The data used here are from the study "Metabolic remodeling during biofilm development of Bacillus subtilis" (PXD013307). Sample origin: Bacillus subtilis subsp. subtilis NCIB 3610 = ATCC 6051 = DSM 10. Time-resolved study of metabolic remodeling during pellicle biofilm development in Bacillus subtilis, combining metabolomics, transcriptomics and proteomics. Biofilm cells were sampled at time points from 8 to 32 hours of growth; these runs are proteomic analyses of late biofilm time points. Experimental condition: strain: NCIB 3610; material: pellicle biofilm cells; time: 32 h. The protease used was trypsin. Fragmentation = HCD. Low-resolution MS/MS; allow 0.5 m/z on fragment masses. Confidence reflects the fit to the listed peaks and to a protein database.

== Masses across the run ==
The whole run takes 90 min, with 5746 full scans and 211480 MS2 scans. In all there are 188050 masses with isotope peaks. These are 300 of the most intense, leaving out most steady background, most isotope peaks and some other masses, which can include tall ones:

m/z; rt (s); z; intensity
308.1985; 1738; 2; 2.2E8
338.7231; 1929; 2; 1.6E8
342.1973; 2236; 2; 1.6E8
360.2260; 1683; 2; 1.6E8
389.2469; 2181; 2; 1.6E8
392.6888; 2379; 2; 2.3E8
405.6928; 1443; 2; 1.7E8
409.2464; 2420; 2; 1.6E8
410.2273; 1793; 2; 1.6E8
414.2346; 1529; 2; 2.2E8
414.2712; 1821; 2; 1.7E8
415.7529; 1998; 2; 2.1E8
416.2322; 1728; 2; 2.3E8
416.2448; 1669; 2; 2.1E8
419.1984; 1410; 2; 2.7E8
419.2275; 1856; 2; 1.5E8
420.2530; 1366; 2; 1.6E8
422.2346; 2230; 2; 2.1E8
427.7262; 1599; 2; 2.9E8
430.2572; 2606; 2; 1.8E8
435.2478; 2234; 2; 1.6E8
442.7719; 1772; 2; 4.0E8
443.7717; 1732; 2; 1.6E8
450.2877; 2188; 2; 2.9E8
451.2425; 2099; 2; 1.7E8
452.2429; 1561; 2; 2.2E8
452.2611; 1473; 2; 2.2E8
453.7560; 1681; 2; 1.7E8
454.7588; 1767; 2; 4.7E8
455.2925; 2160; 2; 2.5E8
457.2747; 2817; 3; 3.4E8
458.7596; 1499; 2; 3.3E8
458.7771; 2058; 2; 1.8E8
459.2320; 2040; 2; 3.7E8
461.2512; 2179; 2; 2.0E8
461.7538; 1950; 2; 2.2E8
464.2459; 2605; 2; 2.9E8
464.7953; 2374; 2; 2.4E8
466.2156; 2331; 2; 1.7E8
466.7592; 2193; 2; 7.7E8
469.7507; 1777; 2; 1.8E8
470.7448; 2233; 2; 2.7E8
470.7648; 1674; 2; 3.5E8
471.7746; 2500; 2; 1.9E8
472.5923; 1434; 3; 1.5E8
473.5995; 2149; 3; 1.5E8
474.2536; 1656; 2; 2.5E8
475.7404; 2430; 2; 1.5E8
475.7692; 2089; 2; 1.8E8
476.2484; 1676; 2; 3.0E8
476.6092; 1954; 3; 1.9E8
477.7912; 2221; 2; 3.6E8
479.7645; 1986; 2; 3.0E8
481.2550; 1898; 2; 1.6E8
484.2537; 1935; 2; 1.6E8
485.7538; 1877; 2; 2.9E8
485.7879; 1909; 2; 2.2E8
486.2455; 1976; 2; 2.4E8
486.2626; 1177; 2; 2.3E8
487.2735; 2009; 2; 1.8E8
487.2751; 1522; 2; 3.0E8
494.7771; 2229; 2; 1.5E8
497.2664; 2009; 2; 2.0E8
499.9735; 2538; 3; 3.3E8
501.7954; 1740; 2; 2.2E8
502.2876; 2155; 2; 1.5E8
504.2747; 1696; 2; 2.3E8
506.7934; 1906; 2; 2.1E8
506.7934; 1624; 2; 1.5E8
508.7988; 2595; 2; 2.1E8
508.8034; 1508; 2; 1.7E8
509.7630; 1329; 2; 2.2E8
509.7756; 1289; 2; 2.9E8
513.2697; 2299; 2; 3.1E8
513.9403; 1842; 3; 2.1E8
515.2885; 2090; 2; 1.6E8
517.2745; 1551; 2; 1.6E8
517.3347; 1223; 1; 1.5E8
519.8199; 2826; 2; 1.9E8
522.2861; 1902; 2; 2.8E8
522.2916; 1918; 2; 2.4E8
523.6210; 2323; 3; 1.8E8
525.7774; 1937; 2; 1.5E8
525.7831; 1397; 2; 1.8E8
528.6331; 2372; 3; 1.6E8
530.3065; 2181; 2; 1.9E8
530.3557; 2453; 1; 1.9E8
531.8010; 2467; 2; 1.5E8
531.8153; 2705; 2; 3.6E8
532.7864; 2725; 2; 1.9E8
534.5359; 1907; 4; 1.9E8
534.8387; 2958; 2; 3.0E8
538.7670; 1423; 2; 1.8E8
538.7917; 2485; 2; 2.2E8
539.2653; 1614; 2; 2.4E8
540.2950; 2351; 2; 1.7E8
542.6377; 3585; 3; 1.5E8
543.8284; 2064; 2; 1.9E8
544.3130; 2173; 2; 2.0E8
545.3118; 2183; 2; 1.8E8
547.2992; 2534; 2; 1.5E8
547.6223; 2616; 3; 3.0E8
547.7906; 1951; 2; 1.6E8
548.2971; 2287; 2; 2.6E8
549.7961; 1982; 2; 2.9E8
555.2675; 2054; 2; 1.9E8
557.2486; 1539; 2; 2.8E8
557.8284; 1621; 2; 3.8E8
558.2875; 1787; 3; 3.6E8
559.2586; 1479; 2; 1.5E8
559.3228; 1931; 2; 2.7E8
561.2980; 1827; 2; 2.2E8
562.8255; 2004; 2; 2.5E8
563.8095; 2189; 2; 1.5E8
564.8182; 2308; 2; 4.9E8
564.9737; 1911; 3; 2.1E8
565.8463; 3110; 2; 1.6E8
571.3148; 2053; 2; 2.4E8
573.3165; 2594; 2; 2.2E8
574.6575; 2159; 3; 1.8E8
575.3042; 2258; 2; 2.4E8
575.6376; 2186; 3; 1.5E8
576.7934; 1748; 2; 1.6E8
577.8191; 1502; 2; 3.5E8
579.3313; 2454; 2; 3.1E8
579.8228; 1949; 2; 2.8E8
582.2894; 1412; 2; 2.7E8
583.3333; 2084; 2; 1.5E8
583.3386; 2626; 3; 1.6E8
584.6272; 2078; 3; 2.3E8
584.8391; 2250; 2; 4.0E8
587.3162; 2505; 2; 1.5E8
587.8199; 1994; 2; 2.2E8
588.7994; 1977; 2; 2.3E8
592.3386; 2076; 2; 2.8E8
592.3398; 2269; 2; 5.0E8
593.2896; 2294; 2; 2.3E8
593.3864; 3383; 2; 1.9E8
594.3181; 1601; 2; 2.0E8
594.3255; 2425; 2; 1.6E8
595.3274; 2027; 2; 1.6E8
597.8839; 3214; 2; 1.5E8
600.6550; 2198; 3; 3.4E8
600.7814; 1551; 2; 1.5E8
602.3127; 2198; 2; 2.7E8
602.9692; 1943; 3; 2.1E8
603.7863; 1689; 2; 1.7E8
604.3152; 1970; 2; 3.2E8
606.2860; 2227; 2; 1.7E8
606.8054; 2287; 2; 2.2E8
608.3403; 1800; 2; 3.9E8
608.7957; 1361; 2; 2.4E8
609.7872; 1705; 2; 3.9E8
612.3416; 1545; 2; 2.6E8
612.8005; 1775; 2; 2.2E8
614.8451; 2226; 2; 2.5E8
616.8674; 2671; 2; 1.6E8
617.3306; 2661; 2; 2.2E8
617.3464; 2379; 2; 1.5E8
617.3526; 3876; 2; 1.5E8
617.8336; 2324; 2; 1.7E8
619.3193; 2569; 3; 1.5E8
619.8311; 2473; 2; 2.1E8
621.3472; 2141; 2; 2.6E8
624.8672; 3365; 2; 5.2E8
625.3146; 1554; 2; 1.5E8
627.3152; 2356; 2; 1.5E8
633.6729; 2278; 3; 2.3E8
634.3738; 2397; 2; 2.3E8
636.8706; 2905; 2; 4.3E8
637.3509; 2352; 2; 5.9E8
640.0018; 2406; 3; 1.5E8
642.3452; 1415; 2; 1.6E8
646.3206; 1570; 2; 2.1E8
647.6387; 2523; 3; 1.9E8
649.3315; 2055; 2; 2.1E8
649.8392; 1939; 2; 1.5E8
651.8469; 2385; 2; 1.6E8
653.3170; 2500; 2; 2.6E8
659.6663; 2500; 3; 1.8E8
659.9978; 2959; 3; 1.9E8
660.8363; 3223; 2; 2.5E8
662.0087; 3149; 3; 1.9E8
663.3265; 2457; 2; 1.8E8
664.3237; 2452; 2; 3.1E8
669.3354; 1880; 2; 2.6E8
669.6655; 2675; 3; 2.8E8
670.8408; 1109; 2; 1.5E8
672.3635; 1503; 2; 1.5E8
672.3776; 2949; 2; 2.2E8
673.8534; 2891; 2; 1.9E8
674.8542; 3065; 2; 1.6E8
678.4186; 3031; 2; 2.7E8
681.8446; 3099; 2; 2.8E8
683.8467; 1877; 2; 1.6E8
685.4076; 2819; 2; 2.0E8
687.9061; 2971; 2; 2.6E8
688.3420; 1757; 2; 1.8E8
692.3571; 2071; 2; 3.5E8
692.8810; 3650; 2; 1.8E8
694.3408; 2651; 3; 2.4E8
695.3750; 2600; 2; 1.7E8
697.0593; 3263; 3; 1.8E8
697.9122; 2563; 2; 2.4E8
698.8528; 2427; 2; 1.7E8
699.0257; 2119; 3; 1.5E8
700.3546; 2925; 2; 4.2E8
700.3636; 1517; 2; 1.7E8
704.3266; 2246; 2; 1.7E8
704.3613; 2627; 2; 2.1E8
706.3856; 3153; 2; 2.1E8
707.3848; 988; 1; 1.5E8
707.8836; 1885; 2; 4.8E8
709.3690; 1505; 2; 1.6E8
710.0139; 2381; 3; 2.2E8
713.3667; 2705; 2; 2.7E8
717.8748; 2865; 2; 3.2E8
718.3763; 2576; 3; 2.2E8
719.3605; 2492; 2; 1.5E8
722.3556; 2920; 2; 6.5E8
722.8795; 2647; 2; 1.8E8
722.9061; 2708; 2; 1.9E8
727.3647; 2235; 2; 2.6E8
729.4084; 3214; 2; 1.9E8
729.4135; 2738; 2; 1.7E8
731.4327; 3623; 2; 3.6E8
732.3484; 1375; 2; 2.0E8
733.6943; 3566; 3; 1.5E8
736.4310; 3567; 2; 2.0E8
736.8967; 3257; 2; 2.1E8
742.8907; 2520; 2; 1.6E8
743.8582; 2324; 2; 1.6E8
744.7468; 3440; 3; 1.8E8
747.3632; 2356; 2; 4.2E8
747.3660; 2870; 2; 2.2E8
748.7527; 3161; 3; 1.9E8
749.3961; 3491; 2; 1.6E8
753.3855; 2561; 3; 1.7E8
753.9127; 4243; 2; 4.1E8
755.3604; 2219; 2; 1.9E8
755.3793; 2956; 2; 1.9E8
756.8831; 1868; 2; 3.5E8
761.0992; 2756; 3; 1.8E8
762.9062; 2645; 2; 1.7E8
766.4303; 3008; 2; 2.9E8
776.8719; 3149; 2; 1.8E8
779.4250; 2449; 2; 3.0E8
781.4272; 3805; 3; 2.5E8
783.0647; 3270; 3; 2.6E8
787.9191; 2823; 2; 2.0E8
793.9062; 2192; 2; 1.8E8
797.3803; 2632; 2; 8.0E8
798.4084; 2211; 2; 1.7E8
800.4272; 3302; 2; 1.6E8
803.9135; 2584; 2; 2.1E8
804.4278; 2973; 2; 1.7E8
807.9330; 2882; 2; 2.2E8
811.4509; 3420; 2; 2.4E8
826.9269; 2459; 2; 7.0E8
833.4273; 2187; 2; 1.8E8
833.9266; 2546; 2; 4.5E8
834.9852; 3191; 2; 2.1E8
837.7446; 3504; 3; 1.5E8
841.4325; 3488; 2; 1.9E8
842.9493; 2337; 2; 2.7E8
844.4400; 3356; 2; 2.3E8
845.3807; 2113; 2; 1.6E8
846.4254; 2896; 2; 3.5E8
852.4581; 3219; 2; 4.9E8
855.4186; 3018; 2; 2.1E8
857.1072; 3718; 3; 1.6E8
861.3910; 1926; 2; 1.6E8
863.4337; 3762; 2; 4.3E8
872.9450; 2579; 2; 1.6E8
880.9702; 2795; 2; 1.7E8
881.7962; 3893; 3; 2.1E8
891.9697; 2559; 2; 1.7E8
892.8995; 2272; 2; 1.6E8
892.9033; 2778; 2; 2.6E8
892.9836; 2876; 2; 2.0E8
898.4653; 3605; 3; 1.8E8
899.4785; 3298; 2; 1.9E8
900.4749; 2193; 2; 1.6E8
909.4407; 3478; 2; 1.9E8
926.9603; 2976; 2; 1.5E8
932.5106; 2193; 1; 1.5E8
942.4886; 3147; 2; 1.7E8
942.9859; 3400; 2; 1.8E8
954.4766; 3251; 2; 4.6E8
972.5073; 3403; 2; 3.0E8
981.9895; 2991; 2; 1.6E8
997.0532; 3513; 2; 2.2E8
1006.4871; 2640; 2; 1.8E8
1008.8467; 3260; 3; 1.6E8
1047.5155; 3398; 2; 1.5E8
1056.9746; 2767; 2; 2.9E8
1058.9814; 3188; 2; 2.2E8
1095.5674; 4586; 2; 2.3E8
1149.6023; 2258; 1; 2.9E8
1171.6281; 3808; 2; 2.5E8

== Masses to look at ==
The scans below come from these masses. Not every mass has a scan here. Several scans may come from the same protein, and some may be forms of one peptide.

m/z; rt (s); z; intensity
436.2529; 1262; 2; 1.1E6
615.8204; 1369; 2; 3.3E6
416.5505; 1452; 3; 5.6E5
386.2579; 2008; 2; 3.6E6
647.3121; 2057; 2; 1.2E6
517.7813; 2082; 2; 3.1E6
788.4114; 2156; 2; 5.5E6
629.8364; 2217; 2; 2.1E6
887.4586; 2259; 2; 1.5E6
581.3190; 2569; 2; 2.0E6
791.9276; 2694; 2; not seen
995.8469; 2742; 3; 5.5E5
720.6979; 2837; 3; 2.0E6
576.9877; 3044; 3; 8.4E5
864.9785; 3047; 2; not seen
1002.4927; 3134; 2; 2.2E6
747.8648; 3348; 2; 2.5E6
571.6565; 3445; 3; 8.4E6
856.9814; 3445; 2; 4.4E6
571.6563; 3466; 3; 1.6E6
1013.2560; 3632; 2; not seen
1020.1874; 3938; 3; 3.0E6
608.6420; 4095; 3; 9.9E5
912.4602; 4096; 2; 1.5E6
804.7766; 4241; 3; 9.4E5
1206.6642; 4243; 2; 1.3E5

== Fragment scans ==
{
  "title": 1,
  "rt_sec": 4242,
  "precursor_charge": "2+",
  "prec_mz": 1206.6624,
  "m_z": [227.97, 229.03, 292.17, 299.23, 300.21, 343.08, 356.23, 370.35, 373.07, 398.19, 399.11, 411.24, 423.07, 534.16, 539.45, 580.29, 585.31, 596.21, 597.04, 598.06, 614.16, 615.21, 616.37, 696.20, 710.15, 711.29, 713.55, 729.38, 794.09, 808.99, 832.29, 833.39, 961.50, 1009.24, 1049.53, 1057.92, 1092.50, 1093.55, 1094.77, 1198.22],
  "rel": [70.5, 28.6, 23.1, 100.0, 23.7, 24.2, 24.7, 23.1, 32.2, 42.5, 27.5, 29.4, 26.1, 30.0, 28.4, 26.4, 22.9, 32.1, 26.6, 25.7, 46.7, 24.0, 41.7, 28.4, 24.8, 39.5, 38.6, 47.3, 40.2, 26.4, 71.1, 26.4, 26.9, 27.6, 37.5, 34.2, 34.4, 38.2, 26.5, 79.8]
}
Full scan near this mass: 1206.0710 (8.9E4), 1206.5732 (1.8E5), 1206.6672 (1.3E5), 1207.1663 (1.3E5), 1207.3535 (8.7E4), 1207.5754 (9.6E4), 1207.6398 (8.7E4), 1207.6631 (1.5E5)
Match: ANLVSEVLHEDIYTVLGGTLLR
Estimated confidence: probable
From: Choline transport ATP-binding protein OpuBA (opuBA, Q45460)
Interpreted peaks: 616.37 [y6], 729.38 [y7], 794.09 [y14(2+)], 1057.92 [y19(2+)], 299.23 [b3], 398.19 [b4], 614.16 [b6], 713.55 [b7], 596.21 [b6-H2O], 696.20 [b7-NH3], 370.35 [a4], 1092.50 [y10 or b10], 615.21 [b6 isotope]

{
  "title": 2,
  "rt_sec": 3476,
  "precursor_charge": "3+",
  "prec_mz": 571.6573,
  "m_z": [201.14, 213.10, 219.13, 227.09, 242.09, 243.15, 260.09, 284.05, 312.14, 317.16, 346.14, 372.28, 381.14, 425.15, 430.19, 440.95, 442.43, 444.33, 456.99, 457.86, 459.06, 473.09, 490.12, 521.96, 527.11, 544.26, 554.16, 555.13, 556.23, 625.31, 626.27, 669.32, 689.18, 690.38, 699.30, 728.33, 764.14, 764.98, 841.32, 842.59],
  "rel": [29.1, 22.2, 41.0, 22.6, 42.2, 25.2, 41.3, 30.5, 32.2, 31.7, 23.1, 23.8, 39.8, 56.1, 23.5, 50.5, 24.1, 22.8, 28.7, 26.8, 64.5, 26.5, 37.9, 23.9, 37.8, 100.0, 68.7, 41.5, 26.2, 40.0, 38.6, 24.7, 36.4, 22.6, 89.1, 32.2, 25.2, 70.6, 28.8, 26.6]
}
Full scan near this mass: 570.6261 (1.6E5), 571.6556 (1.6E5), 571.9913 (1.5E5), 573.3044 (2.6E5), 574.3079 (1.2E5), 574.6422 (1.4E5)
Match: NAMFTGIHILANAVLK
Estimated confidence: confident
From: Amidohydrolase AmhX (amhX, P54983)
Interpreted peaks: 260.09 [y2], 430.19 [y4], 544.26 [y5], 728.33 [y7], 841.32 [y8], 490.12 [y9(2+)], 625.31 [y12(2+)], 699.30 [y13(2+)], 317.16 [b3], 242.09 [y2-H2O], 669.32 [b13-NH3(2+) or b13-H2O(2+)]

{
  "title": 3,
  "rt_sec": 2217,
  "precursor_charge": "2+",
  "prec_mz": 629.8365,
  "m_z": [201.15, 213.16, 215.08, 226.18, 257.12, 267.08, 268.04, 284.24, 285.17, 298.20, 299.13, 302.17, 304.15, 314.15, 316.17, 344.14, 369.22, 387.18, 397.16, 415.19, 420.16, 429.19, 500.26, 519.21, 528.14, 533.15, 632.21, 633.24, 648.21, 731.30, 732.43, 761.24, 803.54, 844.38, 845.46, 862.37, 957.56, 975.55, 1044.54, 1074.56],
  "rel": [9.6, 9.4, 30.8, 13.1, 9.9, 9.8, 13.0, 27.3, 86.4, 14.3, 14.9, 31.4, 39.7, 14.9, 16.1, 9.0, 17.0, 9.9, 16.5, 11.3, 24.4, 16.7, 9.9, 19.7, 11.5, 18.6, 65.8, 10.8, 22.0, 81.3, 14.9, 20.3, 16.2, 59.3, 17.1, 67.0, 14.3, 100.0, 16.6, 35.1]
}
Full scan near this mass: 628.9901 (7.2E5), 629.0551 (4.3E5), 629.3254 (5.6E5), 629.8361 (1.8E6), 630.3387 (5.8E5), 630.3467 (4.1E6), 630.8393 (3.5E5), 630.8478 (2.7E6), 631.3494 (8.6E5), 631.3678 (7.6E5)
Match: VDSLLVVNDER
Estimated confidence: confident
From: Choline transport ATP-binding protein OpuBA (opuBA, Q45460)
Interpreted peaks: 304.15 [y2], 533.15 [y4], 632.21 [y5], 731.30 [y6], 844.38 [y7], 957.56 [y8], 1044.54 [y9], 215.08 [b2], 302.17 [b3], 415.19 [b4], 528.14 [b5], 397.16 [b4-H2O], 387.18 [a4], 500.26 [a5], 633.24 [y5 isotope], 732.43 [y6 isotope], 845.46 [y7 isotope]

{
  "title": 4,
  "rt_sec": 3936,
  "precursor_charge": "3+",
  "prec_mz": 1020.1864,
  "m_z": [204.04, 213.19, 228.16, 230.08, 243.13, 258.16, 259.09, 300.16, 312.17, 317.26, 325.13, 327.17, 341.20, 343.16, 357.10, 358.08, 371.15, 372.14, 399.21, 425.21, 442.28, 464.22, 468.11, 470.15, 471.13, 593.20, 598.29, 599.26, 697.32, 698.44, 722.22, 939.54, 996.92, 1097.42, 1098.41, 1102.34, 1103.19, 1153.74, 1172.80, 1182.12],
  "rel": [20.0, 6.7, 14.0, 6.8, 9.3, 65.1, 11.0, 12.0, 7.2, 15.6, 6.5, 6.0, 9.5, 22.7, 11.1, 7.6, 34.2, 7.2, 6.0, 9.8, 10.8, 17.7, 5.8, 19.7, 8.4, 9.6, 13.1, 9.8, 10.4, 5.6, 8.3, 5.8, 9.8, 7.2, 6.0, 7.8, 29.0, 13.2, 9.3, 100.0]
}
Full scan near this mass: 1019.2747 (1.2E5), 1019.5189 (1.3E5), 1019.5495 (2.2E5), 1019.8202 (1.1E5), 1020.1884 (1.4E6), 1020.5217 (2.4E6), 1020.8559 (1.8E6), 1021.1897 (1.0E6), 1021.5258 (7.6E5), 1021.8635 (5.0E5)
Match: AGEIVQVGTPDDILRNPADEFVEEFIGK
Estimated confidence: confident
From: Choline transport ATP-binding protein OpuBA (opuBA, Q45460)
Interpreted peaks: 204.04 [y2], 317.26 [y3], 464.22 [y4], 593.20 [y5], 722.22 [y6], 1097.42 [y9], 996.92 [y17(2+)], 1102.34 [y19(2+)], 258.16 [b3], 371.15 [b4], 470.15 [b5], 598.29 [b6], 697.32 [b7], 300.16 [y3-NH3], 230.08 [a3], 343.16 [a4], 442.28 [a5], 372.14 [b4 isotope], 471.13 [b5 isotope], 698.44 [b7 isotope], 1098.41 [y9 isotope]

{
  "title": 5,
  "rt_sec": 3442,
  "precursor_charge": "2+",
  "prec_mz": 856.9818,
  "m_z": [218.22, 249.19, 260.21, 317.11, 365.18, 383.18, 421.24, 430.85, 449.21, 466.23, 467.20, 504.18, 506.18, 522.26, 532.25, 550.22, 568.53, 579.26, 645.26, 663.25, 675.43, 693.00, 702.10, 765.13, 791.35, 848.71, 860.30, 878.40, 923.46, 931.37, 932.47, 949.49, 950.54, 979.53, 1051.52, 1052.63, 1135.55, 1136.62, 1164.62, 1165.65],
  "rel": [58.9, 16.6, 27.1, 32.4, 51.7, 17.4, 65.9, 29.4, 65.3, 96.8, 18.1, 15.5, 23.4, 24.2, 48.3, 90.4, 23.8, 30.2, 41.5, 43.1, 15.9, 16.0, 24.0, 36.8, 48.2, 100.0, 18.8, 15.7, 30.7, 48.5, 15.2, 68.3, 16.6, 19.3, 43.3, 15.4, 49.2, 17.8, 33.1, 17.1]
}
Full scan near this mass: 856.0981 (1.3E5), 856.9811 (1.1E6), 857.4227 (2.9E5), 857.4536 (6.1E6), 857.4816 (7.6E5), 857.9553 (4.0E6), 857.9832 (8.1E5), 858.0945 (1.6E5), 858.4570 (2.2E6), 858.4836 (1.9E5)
Match: NAMFTGIHILANAVLK
Estimated confidence: probable
From: Amidohydrolase AmhX (amhX, P54983)
Interpreted peaks: 260.21 [y2], 421.24 [y8(2+)], 317.11 [b3]

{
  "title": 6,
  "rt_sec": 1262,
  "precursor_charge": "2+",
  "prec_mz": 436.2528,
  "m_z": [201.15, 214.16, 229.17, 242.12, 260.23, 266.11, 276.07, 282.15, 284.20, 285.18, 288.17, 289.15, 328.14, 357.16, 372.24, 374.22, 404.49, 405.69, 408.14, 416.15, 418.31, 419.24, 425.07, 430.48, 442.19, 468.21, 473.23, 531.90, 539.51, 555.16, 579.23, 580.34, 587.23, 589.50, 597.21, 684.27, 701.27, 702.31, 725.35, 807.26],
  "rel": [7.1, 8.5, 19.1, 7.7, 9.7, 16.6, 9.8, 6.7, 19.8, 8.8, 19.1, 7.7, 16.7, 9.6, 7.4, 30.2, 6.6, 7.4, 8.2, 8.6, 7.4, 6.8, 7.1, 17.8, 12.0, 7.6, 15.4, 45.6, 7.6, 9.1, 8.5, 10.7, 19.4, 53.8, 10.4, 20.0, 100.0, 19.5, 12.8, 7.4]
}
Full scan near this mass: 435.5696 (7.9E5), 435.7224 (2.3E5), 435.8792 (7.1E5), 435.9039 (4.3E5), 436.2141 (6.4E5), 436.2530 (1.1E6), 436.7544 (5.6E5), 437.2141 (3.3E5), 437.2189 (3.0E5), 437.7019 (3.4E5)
Match: AVNNVNLK
Estimated confidence: confident
From: Choline transport ATP-binding protein OpuBA (opuBA, Q45460)
Interpreted peaks: 260.23 [y2], 374.22 [y3], 473.23 [y4], 587.23 [y5], 701.27 [y6], 725.35 [b7], 242.12 [y2-H2O], 357.16 [y3-NH3], 684.27 [y6-NH3], 702.31 [y6 isotope]

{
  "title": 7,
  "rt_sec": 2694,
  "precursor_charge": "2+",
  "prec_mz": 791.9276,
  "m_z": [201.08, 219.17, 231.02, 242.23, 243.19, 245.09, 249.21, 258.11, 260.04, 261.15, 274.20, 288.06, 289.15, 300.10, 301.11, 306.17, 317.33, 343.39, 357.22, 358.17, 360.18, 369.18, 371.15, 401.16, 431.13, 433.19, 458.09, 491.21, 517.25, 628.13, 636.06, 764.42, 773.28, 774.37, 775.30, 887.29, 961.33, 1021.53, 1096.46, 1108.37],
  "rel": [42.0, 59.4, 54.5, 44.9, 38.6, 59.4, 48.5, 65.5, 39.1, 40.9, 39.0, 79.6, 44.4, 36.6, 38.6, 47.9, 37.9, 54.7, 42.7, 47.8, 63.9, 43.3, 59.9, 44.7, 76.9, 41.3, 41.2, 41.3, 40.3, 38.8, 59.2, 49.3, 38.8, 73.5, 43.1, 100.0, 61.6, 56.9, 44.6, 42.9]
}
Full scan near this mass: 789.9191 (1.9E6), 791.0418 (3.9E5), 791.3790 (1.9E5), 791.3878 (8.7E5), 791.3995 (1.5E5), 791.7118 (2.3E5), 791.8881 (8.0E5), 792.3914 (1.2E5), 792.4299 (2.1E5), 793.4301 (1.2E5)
Match: AGEIVQVGTPDDILR
Estimated confidence: possible
From: Choline transport ATP-binding protein OpuBA (opuBA, Q45460), if the peptide is right
Interpreted peaks: 288.06 [y2], 401.16 [y3], 258.11 [b3], 371.15 [b4]

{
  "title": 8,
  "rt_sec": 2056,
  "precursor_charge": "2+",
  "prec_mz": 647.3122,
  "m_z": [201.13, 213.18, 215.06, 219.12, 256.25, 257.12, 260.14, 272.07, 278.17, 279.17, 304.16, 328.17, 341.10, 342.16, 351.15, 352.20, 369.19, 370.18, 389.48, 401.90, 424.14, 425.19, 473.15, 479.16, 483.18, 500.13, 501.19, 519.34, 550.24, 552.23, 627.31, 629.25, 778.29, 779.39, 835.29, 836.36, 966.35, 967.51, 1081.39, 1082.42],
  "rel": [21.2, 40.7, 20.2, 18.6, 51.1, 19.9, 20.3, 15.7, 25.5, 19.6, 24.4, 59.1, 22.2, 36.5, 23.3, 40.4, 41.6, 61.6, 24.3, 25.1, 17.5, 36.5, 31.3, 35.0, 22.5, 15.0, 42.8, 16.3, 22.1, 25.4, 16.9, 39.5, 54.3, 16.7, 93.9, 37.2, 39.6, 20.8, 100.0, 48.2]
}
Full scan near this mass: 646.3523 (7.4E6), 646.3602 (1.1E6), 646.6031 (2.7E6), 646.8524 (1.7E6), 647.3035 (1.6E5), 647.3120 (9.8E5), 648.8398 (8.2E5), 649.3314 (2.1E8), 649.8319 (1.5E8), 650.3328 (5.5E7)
Match: LVDMGPEYVDR
Estimated confidence: confident
From: Choline transport ATP-binding protein OpuBA (opuBA, Q45460)
Interpreted peaks: 552.23 [y4], 341.10 [y5(2+)], 778.29 [y6], 835.29 [y7], 966.35 [y8], 1081.39 [y9], 213.18 [b2], 328.17 [b3], 272.07 [y2-H2O], 779.39 [y6 isotope], 836.36 [y7 isotope], 967.51 [y8 isotope], 1082.42 [y9 isotope]

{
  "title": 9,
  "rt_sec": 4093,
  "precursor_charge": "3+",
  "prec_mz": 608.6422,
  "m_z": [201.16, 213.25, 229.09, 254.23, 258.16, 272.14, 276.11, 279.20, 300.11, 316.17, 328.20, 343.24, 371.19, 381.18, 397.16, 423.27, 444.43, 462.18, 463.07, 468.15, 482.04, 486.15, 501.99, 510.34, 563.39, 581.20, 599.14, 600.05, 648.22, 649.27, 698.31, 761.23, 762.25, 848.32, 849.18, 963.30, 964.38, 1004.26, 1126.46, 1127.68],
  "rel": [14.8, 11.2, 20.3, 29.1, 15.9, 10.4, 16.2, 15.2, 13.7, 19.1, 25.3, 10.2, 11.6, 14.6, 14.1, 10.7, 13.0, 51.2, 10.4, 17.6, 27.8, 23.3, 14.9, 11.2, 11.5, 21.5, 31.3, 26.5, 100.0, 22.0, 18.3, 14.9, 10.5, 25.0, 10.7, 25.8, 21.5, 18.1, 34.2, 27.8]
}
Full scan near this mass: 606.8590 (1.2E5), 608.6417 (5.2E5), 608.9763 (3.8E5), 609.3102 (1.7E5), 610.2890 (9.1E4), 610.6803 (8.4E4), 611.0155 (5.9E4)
Match: ASLVDIVYDSLWGEEK
Estimated confidence: confident
From: Choline transport ATP-binding protein OpuBA (opuBA, Q45460)
Interpreted peaks: 276.11 [y2], 462.18 [y4], 648.22 [y5], 761.23 [y6], 381.18 [y6(2+)], 848.32 [y7], 963.30 [y8], 482.04 [y8(2+)], 1126.46 [y9], 272.14 [b3], 371.19 [b4], 486.15 [b5], 599.14 [b6], 300.11 [b6(2+)], 698.31 [b7], 468.15 [b5-H2O], 581.20 [b6-H2O], 463.07 [y4 isotope], 649.27 [y5 isotope], 849.18 [y7 isotope]

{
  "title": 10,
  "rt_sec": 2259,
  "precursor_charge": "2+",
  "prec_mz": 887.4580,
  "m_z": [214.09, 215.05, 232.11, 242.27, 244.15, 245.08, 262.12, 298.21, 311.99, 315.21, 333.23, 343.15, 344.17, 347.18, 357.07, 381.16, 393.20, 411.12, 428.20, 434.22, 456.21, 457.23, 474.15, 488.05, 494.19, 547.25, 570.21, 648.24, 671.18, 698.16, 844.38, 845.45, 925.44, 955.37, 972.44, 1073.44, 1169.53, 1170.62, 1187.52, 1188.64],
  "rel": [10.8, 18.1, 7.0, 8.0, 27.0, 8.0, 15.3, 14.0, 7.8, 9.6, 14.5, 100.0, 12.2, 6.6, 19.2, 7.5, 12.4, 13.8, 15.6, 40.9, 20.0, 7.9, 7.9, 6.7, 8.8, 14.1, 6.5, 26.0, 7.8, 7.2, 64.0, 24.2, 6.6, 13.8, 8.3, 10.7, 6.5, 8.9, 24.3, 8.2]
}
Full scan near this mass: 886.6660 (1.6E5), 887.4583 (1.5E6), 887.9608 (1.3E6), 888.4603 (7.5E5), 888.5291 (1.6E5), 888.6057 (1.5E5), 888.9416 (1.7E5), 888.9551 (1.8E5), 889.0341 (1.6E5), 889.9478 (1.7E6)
Match: VDQIMNTQPVTITADK
Estimated confidence: confident
From: Choline transport ATP-binding protein OpuBA (opuBA, Q45460)
Interpreted peaks: 262.12 [y2], 333.23 [y3], 434.22 [y4], 547.25 [y5], 648.24 [y6], 844.38 [y8], 972.44 [y9], 1073.44 [y10], 1187.52 [y11], 215.05 [b2], 343.15 [b3], 456.21 [b4], 244.15 [y2-H2O], 955.37 [y9-NH3], 1169.53 [y11-H2O], 1170.62 [y11-NH3], 570.21 [b5-NH3], 428.20 [a4], 315.21 [a3 or y3-H2O], 457.23 [b4 isotope], 845.45 [y8 isotope], 1188.64 [y11 isotope]

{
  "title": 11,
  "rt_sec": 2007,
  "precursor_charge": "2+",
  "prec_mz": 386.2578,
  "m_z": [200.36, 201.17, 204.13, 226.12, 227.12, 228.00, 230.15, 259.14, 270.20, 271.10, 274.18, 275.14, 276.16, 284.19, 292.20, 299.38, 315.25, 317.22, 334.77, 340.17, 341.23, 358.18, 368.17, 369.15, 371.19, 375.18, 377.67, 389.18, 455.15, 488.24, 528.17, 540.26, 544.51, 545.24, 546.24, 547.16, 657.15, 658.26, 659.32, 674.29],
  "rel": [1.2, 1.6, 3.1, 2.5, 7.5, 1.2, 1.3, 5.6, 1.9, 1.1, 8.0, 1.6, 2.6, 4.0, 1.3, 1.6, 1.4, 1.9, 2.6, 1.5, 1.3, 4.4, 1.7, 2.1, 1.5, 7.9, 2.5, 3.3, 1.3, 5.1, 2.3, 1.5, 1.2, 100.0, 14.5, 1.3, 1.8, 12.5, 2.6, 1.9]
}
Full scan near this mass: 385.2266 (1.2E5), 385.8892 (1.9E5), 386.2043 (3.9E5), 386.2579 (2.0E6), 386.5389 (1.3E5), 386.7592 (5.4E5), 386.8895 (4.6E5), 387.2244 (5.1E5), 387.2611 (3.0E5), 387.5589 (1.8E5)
Match: LIGIVTR
Estimated confidence: probable
From: Choline transport ATP-binding protein OpuBA (opuBA, Q45460)
Interpreted peaks: 276.16 [y2], 375.18 [y3], 488.24 [y4], 545.24 [y5], 658.26 [y6], 227.12 [b2], 284.19 [b3], 259.14 [y2-NH3], 358.18 [y3-NH3], 528.17 [y5-NH3], 546.24 [y5 isotope], 659.32 [y6 isotope]

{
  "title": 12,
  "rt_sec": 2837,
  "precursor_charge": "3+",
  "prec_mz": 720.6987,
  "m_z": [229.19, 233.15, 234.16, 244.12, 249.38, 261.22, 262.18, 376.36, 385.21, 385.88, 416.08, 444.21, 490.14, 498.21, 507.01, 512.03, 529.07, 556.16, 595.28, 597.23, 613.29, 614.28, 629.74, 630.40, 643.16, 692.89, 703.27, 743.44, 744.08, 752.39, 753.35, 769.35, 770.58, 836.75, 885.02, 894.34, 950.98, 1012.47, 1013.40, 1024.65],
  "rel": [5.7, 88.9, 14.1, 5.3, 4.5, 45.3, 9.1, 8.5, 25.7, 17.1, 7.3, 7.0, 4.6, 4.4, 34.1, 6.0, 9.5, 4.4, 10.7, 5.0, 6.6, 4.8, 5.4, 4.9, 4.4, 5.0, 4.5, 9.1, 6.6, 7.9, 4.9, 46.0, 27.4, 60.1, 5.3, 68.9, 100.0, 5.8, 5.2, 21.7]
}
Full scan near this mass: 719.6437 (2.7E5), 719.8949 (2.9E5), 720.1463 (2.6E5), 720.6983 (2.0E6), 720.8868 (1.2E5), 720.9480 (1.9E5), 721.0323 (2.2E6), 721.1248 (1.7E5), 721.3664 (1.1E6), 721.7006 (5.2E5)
Match: IFIDGENIMDQDPVELRR
Estimated confidence: probable
From: Choline transport ATP-binding protein OpuBA (opuBA, Q45460)
Interpreted peaks: 444.21 [y3], 769.35 [y6], 385.21 [y6(2+)], 1012.47 [y8], 507.01 [y8(2+)], 743.44 [y12(2+)], 836.75 [y14(2+)], 894.34 [y15(2+)], 261.22 [b2], 752.39 [y6-NH3], 233.15 [a2], 753.35 [y6-NH3 isotope]

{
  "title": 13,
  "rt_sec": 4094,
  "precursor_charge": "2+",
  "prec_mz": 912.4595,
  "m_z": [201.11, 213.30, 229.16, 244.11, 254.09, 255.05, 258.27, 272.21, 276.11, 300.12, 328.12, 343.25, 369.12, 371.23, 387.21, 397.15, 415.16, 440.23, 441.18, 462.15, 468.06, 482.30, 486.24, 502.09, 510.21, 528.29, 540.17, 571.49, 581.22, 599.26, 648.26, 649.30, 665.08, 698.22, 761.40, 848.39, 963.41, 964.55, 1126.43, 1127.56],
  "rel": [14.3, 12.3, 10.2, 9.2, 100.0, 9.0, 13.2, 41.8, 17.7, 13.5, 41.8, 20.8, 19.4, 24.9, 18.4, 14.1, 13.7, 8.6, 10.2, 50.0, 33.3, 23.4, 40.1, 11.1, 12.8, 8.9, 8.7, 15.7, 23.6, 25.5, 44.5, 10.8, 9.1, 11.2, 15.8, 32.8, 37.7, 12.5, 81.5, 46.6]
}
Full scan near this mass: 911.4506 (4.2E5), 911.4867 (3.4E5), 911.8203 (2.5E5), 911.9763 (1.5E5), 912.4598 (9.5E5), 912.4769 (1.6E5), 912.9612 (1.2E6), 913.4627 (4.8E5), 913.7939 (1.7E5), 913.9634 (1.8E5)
The same neutral mass as scan 9, in a different charge state and at about the same time. Shared peaks include that scan's y2, y4, y5, y6, y7, y8, y8(2+) and y9.
Match: ASLVDIVYDSLWGEEK
Estimated confidence: confident
From: Choline transport ATP-binding protein OpuBA (opuBA, Q45460)
Interpreted peaks: 276.11 [y2], 462.15 [y4], 648.26 [y5], 761.40 [y6], 848.39 [y7], 963.41 [y8], 482.30 [y8(2+)], 1126.43 [y9], 272.21 [b3], 371.23 [b4], 486.24 [b5], 599.26 [b6], 387.21 [y3-H2O], 254.09 [b3-H2O], 581.22 [b6-H2O], 244.11 [a3], 343.25 [a4], 649.30 [y5 isotope], 964.55 [y8 isotope], 1127.56 [y9 isotope]

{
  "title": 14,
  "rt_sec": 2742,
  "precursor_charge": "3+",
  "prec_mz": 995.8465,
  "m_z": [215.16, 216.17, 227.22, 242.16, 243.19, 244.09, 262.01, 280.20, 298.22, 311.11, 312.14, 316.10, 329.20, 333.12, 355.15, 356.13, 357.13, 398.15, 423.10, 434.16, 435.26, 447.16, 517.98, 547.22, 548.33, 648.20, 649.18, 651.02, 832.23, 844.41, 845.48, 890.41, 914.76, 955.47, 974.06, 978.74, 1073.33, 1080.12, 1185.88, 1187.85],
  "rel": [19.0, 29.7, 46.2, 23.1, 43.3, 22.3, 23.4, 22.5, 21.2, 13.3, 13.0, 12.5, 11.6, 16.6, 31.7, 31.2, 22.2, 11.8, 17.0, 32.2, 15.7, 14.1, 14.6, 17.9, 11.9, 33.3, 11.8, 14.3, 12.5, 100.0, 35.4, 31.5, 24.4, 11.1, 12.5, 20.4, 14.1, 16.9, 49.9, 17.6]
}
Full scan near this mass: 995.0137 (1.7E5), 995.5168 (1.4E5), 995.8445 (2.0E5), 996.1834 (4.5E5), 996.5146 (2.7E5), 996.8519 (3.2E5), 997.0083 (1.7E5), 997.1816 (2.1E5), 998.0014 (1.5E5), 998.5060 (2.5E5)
Against scan 10, the neutral mass is about 1211.62 Da heavier. Recurring here: scan 10's y2, y3, y4, y5, y6 and y8.
Match: LIQSSSPDVERVDQIMNTQPVTITADK
Estimated confidence: probable
From: Choline transport ATP-binding protein OpuBA (opuBA, Q45460)
Interpreted peaks: 262.01 [y2], 333.12 [y3], 434.16 [y4], 547.22 [y5], 648.20 [y6], 844.41 [y8], 1185.88 [y21(2+)], 227.22 [b2], 355.15 [b3], 316.10 [y3-NH3], 955.47 [y9-NH3], 649.18 [y6 isotope], 845.48 [y8 isotope]

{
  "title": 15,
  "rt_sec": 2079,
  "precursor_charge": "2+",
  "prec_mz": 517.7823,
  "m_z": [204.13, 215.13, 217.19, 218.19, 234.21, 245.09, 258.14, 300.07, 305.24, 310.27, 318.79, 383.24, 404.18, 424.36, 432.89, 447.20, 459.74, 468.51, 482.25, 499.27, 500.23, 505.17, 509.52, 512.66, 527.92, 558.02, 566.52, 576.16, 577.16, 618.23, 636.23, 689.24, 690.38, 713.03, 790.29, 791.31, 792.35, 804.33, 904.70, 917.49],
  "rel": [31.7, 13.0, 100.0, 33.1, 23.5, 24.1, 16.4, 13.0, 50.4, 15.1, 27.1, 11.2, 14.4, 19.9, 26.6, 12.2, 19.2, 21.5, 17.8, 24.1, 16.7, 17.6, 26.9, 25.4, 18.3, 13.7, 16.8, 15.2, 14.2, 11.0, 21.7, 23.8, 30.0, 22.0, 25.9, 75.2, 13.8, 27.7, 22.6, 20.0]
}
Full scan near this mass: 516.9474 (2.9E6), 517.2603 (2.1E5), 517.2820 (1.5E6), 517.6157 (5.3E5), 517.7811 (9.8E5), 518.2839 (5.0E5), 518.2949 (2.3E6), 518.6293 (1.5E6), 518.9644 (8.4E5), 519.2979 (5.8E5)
Match: MLTLENVSK
Estimated confidence: confident
From: Choline transport ATP-binding protein OpuBA (opuBA, Q45460)
Interpreted peaks: 234.21 [y2], 447.20 [y4], 576.16 [y5], 689.24 [y6], 790.29 [y7], 245.09 [b2], 217.19 [a2]

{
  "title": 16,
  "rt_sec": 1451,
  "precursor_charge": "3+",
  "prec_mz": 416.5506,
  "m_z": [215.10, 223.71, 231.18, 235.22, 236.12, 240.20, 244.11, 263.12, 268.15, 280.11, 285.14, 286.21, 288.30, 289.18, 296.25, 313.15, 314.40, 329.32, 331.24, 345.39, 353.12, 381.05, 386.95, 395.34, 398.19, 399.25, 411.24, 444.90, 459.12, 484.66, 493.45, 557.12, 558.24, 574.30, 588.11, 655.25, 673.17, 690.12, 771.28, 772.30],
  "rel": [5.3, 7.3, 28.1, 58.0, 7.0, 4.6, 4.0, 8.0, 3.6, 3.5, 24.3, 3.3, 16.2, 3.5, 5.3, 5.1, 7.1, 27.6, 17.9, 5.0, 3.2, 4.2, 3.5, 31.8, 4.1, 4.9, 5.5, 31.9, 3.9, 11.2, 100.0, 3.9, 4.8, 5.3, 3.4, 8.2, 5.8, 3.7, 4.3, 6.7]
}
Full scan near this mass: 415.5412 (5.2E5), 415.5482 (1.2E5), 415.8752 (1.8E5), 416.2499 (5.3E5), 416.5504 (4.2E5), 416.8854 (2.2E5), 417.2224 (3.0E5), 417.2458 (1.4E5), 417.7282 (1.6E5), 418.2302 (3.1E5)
Match: YVPVVDEDRR
Estimated confidence: confident
From: Choline transport ATP-binding protein OpuBA (opuBA, Q45460)
Interpreted peaks: 331.24 [y2], 288.30 [y4(2+)], 231.18 [y5(3+)], 395.34 [y6(2+)], 444.90 [y7(2+)], 493.45 [y8(2+)], 329.32 [y8(3+)], 263.12 [b2], 313.15 [y2-H2O], 655.25 [b6-H2O], 235.22 [a2], 484.66 [y8-NH3(2+) or y8-H2O(2+)]

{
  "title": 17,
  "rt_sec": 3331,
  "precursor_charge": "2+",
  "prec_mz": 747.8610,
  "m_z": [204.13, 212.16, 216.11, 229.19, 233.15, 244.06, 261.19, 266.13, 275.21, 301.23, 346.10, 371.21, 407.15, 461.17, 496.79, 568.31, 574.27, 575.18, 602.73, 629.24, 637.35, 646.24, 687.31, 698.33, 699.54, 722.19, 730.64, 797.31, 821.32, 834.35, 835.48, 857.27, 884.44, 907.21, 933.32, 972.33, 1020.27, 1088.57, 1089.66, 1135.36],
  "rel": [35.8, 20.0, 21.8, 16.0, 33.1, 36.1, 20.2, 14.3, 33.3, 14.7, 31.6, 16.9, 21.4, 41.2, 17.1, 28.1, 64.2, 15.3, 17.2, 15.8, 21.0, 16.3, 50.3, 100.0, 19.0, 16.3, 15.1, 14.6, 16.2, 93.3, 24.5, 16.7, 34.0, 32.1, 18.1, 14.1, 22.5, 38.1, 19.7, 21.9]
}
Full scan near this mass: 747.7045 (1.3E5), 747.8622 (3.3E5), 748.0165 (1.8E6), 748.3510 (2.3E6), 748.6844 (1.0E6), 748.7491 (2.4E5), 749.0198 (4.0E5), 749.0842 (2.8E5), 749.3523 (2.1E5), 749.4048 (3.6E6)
Match: NPADEFVEEFIGK
Estimated confidence: probable
From: Choline transport ATP-binding protein OpuBA (opuBA, Q45460)
Interpreted peaks: 204.13 [y2], 722.19 [y6], 821.32 [y7], 212.16 [b2], 266.13 [b3-NH3], 884.44 [b8-H2O], 646.24 [a6]

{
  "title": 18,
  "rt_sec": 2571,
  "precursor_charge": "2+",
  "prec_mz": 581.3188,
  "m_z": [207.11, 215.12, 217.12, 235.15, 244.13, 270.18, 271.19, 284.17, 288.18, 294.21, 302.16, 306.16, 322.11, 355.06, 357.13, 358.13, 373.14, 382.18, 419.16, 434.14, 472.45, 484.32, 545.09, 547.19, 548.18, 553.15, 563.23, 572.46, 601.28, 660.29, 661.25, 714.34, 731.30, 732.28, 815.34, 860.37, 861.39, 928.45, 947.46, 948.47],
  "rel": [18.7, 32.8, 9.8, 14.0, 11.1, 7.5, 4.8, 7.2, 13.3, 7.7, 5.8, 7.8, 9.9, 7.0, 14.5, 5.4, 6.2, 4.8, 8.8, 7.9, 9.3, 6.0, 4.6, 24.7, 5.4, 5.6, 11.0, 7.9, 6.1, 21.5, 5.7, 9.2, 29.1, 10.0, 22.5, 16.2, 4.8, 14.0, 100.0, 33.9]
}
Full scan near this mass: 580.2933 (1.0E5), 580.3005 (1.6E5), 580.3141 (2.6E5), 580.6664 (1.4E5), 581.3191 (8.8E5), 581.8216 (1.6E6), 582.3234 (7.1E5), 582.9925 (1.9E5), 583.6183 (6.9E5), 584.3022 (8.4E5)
Match: TLSEAIQLMR
Estimated confidence: confident
From: Choline transport ATP-binding protein OpuBA (opuBA, Q45460)
Interpreted peaks: 306.16 [y2], 419.16 [y3], 547.19 [y4], 660.29 [y5], 731.30 [y6], 860.37 [y7], 947.46 [y8], 215.12 [b2], 302.16 [b3], 714.34 [y6-NH3], 284.17 [b3-H2O], 572.46 [parent-H2O(2+)], 548.18 [y4 isotope], 661.25 [y5 isotope], 732.28 [y6 isotope], 861.39 [y7 isotope], 948.47 [y8 isotope]

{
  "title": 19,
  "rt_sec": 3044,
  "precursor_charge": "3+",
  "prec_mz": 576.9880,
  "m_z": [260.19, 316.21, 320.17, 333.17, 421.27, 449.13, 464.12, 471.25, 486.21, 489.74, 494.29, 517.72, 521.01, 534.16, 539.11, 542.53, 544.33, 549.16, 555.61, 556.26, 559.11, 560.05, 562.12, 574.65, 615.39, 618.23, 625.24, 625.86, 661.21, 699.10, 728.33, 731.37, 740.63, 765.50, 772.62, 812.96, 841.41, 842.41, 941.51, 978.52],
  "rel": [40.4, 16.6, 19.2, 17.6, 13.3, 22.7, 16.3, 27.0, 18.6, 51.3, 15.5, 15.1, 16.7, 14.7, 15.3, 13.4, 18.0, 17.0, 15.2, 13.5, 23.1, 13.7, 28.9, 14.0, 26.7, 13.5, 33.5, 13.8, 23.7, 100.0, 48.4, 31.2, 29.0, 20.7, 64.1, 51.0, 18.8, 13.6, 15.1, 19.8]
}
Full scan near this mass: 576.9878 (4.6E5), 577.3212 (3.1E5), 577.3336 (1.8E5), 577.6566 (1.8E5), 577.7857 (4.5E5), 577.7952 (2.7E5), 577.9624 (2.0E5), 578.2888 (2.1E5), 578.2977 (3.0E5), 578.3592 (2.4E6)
Relative to scan 2, this peptide measures about 15.99 Da heavier. The peaks in common include scan 2's y2, y5, y7, y8, y9(2+), y12(2+) and y13(2+). Moved by the same mass: scan 2's b3 to 333.17.
Match: NAM[Oxidation]FTGIHILANAVLK
Estimated confidence: confident
From: Amidohydrolase AmhX (amhX, P54983)
Interpreted peaks: 260.19 [y2], 544.33 [y5], 615.39 [y6], 728.33 [y7], 841.41 [y8], 421.27 [y8(2+)], 978.52 [y9], 489.74 [y9(2+)], 625.24 [y12(2+)], 699.10 [y13(2+)], 772.62 [y14(2+)], 539.11 [y15(3+)], 333.17 [b3]

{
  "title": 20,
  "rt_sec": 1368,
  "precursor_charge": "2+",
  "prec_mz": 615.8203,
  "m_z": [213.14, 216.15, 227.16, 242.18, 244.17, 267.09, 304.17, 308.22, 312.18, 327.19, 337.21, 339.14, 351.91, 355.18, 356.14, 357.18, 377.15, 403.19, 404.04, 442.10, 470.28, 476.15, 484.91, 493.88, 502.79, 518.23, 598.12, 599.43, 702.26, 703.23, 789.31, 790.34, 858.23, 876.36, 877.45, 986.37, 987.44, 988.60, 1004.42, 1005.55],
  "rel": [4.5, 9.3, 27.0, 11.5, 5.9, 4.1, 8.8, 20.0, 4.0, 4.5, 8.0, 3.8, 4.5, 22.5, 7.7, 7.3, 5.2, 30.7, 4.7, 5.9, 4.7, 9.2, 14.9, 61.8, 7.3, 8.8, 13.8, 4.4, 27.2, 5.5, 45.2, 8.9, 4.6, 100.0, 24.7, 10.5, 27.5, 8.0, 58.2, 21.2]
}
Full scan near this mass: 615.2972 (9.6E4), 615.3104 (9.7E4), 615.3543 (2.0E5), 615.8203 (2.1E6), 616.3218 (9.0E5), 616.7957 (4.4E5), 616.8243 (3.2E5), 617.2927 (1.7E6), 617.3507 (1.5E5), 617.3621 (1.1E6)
Against scan 14, the neutral mass is about 1754.89 Da lighter. Recurring here: that scan's b2 and b3. Moved by the same mass, divided by the ion's charge: that scan's y21(2+) to 308.22 (y5(2+) here).
Match: LIQSSSPDVER
Estimated confidence: confident
From: Choline transport ATP-binding protein OpuBA (opuBA, Q45460)
Interpreted peaks: 304.17 [y2], 403.19 [y3], 518.23 [y4], 308.22 [y5(2+)], 702.26 [y6], 351.91 [y6(2+)], 789.31 [y7], 876.36 [y8], 1004.42 [y9], 502.79 [y9(2+)], 227.16 [b2], 355.18 [b3], 442.10 [b4], 858.23 [y8-H2O], 986.37 [y9-H2O], 987.44 [y9-NH3], 493.88 [y9-H2O(2+)], 337.21 [b3-H2O], 327.19 [a3], 356.14 [b3 isotope], 404.04 [y3 isotope], 703.23 [y6 isotope], 790.34 [y7 isotope], 877.45 [y8 isotope], 988.60 [y9-NH3 isotope], 1005.55 [y9 isotope]

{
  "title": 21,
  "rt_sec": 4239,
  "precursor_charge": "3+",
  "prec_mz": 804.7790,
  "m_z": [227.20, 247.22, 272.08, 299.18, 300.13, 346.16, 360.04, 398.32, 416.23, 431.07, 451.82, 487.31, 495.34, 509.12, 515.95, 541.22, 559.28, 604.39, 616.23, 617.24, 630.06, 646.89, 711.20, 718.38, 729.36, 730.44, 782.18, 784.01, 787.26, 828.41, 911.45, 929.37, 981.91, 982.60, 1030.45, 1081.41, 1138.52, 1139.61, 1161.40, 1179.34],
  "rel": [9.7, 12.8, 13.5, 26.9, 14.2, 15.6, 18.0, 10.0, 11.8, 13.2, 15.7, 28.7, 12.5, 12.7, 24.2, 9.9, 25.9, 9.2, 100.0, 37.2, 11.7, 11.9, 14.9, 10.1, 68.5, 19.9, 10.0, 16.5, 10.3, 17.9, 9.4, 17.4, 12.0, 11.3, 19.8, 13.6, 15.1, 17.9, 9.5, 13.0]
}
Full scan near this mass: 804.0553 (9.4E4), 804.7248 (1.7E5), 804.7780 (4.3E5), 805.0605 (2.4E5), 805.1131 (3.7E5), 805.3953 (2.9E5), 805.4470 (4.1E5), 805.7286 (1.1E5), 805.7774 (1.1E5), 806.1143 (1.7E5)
Same neutral mass as scan 1, at another charge and at about the same time. Recurring here: that scan's b3, y6 and y7.
Match: ANLVSEVLHEDIYTVLGGTLLR
Estimated confidence: probable
From: Choline transport ATP-binding protein OpuBA (opuBA, Q45460)
Interpreted peaks: 559.28 [y5], 616.23 [y6], 729.36 [y7], 828.41 [y8], 929.37 [y9], 299.18 [b3], 604.39 [b11(2+)], 541.22 [y5-H2O], 911.45 [y9-H2O], 784.01 [b14-H2O(2+)], 617.24 [y6 isotope], 730.44 [y7 isotope]

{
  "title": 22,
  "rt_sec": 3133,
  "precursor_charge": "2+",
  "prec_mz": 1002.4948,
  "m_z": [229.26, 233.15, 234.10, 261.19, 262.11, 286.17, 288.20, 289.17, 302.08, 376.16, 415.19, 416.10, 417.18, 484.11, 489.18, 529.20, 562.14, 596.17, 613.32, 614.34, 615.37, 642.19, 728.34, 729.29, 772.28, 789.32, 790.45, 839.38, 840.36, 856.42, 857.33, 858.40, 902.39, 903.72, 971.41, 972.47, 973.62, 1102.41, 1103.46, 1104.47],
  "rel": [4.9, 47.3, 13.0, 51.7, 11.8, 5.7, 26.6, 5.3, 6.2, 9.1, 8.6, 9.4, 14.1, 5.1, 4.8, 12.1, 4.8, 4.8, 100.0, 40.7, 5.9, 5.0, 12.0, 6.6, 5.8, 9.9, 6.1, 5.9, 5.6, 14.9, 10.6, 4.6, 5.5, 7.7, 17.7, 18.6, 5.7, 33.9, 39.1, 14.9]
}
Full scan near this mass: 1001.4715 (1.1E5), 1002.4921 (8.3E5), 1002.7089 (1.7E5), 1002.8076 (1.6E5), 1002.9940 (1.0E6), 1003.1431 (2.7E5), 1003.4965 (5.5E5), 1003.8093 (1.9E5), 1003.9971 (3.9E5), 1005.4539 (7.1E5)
Against scan 12, the neutral mass is about 156.10 Da lighter. The peaks in common include scan 12's b2. Shifted by that mass: scan 12's y3 to 288.20 (y2 here), y6 to 613.32 (y5 here), y8 to 856.42 (y7 here).
Match: IFIDGENIMDQDPVELR
Estimated confidence: confident
From: Choline transport ATP-binding protein OpuBA (opuBA, Q45460)
Interpreted peaks: 288.20 [y2], 417.18 [y3], 613.32 [y5], 728.34 [y6], 856.42 [y7], 971.41 [y8], 1102.41 [y9], 261.19 [b2], 489.18 [b4], 789.32 [b7], 902.39 [b8], 839.38 [y7-NH3], 529.20 [b5-NH3], 772.28 [b7-NH3], 233.15 [a2], 614.34 [y5 isotope], 729.29 [y6 isotope], 790.45 [b7 isotope], 857.33 [y7 isotope]

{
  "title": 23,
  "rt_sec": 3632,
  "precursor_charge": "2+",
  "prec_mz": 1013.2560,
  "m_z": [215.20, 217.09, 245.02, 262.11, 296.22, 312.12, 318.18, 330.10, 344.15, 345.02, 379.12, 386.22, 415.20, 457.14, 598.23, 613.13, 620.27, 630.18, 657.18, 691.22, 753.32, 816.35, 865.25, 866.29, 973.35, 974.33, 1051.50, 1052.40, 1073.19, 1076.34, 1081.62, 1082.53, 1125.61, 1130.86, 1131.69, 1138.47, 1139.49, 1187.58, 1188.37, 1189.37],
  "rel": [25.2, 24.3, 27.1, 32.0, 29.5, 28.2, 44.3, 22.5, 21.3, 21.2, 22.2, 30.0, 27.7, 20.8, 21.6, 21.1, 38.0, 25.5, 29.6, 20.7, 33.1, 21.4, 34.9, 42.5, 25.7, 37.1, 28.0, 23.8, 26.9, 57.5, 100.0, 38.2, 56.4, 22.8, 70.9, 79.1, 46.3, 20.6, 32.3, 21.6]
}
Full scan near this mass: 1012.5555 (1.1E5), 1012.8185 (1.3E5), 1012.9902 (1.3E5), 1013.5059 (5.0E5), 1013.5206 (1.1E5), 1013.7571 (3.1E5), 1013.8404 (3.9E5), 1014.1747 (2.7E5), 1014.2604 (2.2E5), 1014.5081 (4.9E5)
Match: unassigned

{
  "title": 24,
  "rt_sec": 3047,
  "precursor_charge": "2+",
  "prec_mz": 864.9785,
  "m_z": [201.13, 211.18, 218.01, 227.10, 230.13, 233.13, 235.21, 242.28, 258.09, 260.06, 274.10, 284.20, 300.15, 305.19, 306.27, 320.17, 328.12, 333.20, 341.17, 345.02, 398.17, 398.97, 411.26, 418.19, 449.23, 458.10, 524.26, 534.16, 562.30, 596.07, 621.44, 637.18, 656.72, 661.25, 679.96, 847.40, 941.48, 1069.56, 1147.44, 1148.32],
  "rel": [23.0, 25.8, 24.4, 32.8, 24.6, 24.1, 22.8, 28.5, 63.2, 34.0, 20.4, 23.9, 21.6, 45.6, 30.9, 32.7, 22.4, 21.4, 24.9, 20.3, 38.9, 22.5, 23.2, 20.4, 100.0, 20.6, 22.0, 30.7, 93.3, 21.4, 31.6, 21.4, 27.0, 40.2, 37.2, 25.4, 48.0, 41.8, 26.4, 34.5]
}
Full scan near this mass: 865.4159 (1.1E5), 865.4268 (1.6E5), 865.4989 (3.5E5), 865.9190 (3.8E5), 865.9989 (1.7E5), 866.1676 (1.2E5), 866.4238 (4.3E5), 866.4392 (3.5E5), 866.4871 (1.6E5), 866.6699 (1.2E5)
Match: NAM[Oxidation]FTGIHILANAVLK
Estimated confidence: possible
From: Amidohydrolase AmhX (amhX, P54983), if the peptide is right
Interpreted peaks: 260.06 [y2], 333.20 [b3], 242.28 [y2-H2O], 341.17 [y3-H2O], 305.19 [a3]

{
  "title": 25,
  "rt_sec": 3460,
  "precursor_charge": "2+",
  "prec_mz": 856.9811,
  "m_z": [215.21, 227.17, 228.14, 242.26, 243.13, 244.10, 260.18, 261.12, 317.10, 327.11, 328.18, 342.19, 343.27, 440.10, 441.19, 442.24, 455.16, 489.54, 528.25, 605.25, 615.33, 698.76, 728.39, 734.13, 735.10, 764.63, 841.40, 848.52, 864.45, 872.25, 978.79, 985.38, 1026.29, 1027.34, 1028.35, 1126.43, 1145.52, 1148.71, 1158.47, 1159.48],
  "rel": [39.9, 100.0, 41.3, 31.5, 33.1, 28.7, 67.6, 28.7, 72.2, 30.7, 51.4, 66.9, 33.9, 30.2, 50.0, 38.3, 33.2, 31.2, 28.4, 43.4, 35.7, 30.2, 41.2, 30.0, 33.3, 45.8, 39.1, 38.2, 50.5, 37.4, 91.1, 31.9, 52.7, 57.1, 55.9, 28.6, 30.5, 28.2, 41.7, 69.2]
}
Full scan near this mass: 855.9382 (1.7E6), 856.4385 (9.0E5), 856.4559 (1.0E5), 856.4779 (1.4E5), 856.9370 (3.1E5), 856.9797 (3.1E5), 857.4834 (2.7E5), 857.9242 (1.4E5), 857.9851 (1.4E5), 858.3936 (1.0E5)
The same neutral mass as scan 2, in a different charge state and at about the same time. Recurring here: scan 2's b3, y2, y7 and y8.
Match: NAMFTGIHILANAVLK
Estimated confidence: confident
From: Amidohydrolase AmhX (amhX, P54983)
Interpreted peaks: 260.18 [y2], 615.33 [y6], 728.39 [y7], 841.40 [y8], 978.79 [y9], 1148.71 [y11], 764.63 [y14(2+)], 317.10 [b3], 735.10 [b7], 872.25 [b8], 985.38 [b9], 605.25 [b6-NH3]

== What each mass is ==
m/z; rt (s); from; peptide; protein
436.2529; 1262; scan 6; AVNNVNLK; opuBA
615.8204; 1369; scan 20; LIQSSSPDVER; opuBA
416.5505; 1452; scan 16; YVPVVDEDRR; opuBA
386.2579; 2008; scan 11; LIGIVTR; opuBA
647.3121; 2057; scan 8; LVDMGPEYVDR; opuBA
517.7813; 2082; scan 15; MLTLENVSK; opuBA
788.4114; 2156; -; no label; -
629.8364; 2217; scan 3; VDSLLVVNDER; opuBA
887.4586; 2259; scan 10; VDQIMNTQPVTITADK; opuBA
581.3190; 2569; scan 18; TLSEAIQLMR; opuBA
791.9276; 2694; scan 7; AGEIVQVGTPDDILR (only a guess); opuBA, if the peptide is right
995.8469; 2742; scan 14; LIQSSSPDVERVDQIMNTQPVTITADK; opuBA
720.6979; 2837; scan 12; IFIDGENIMDQDPVELRR; opuBA
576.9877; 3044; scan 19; NAM[Oxidation]FTGIHILANAVLK; amhX
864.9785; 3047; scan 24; NAM[Oxidation]FTGIHILANAVLK (uncertain); amhX, if the peptide is right
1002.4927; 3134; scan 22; IFIDGENIMDQDPVELR; opuBA
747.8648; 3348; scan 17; NPADEFVEEFIGK; opuBA
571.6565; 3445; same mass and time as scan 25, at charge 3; NAMFTGIHILANAVLK; amhX
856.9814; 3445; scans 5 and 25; NAMFTGIHILANAVLK; amhX
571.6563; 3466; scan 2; NAMFTGIHILANAVLK; amhX
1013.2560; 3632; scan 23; no label; -
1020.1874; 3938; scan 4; AGEIVQVGTPDDILRNPADEFVEEFIGK; opuBA
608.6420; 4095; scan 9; ASLVDIVYDSLWGEEK; opuBA
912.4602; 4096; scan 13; ASLVDIVYDSLWGEEK; opuBA
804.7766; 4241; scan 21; ANLVSEVLHEDIYTVLGGTLLR; opuBA
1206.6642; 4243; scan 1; ANLVSEVLHEDIYTVLGGTLLR; opuBA

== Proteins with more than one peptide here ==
- Scans 1, 3, 4, 6, 8, 9, 10, 11, 12, 13, 14, 15, 16, 17, 18, 20, 21 and 22: 16 peptides of Choline transport ATP-binding protein OpuBA (opuBA, Q45460). These scans cover residues 1-9, 17-24, 59-76, 121-131, 211-238, 241-277, 281-291, 309-330 and 343-375 of its 381 residues. Scan 7 may belong here too.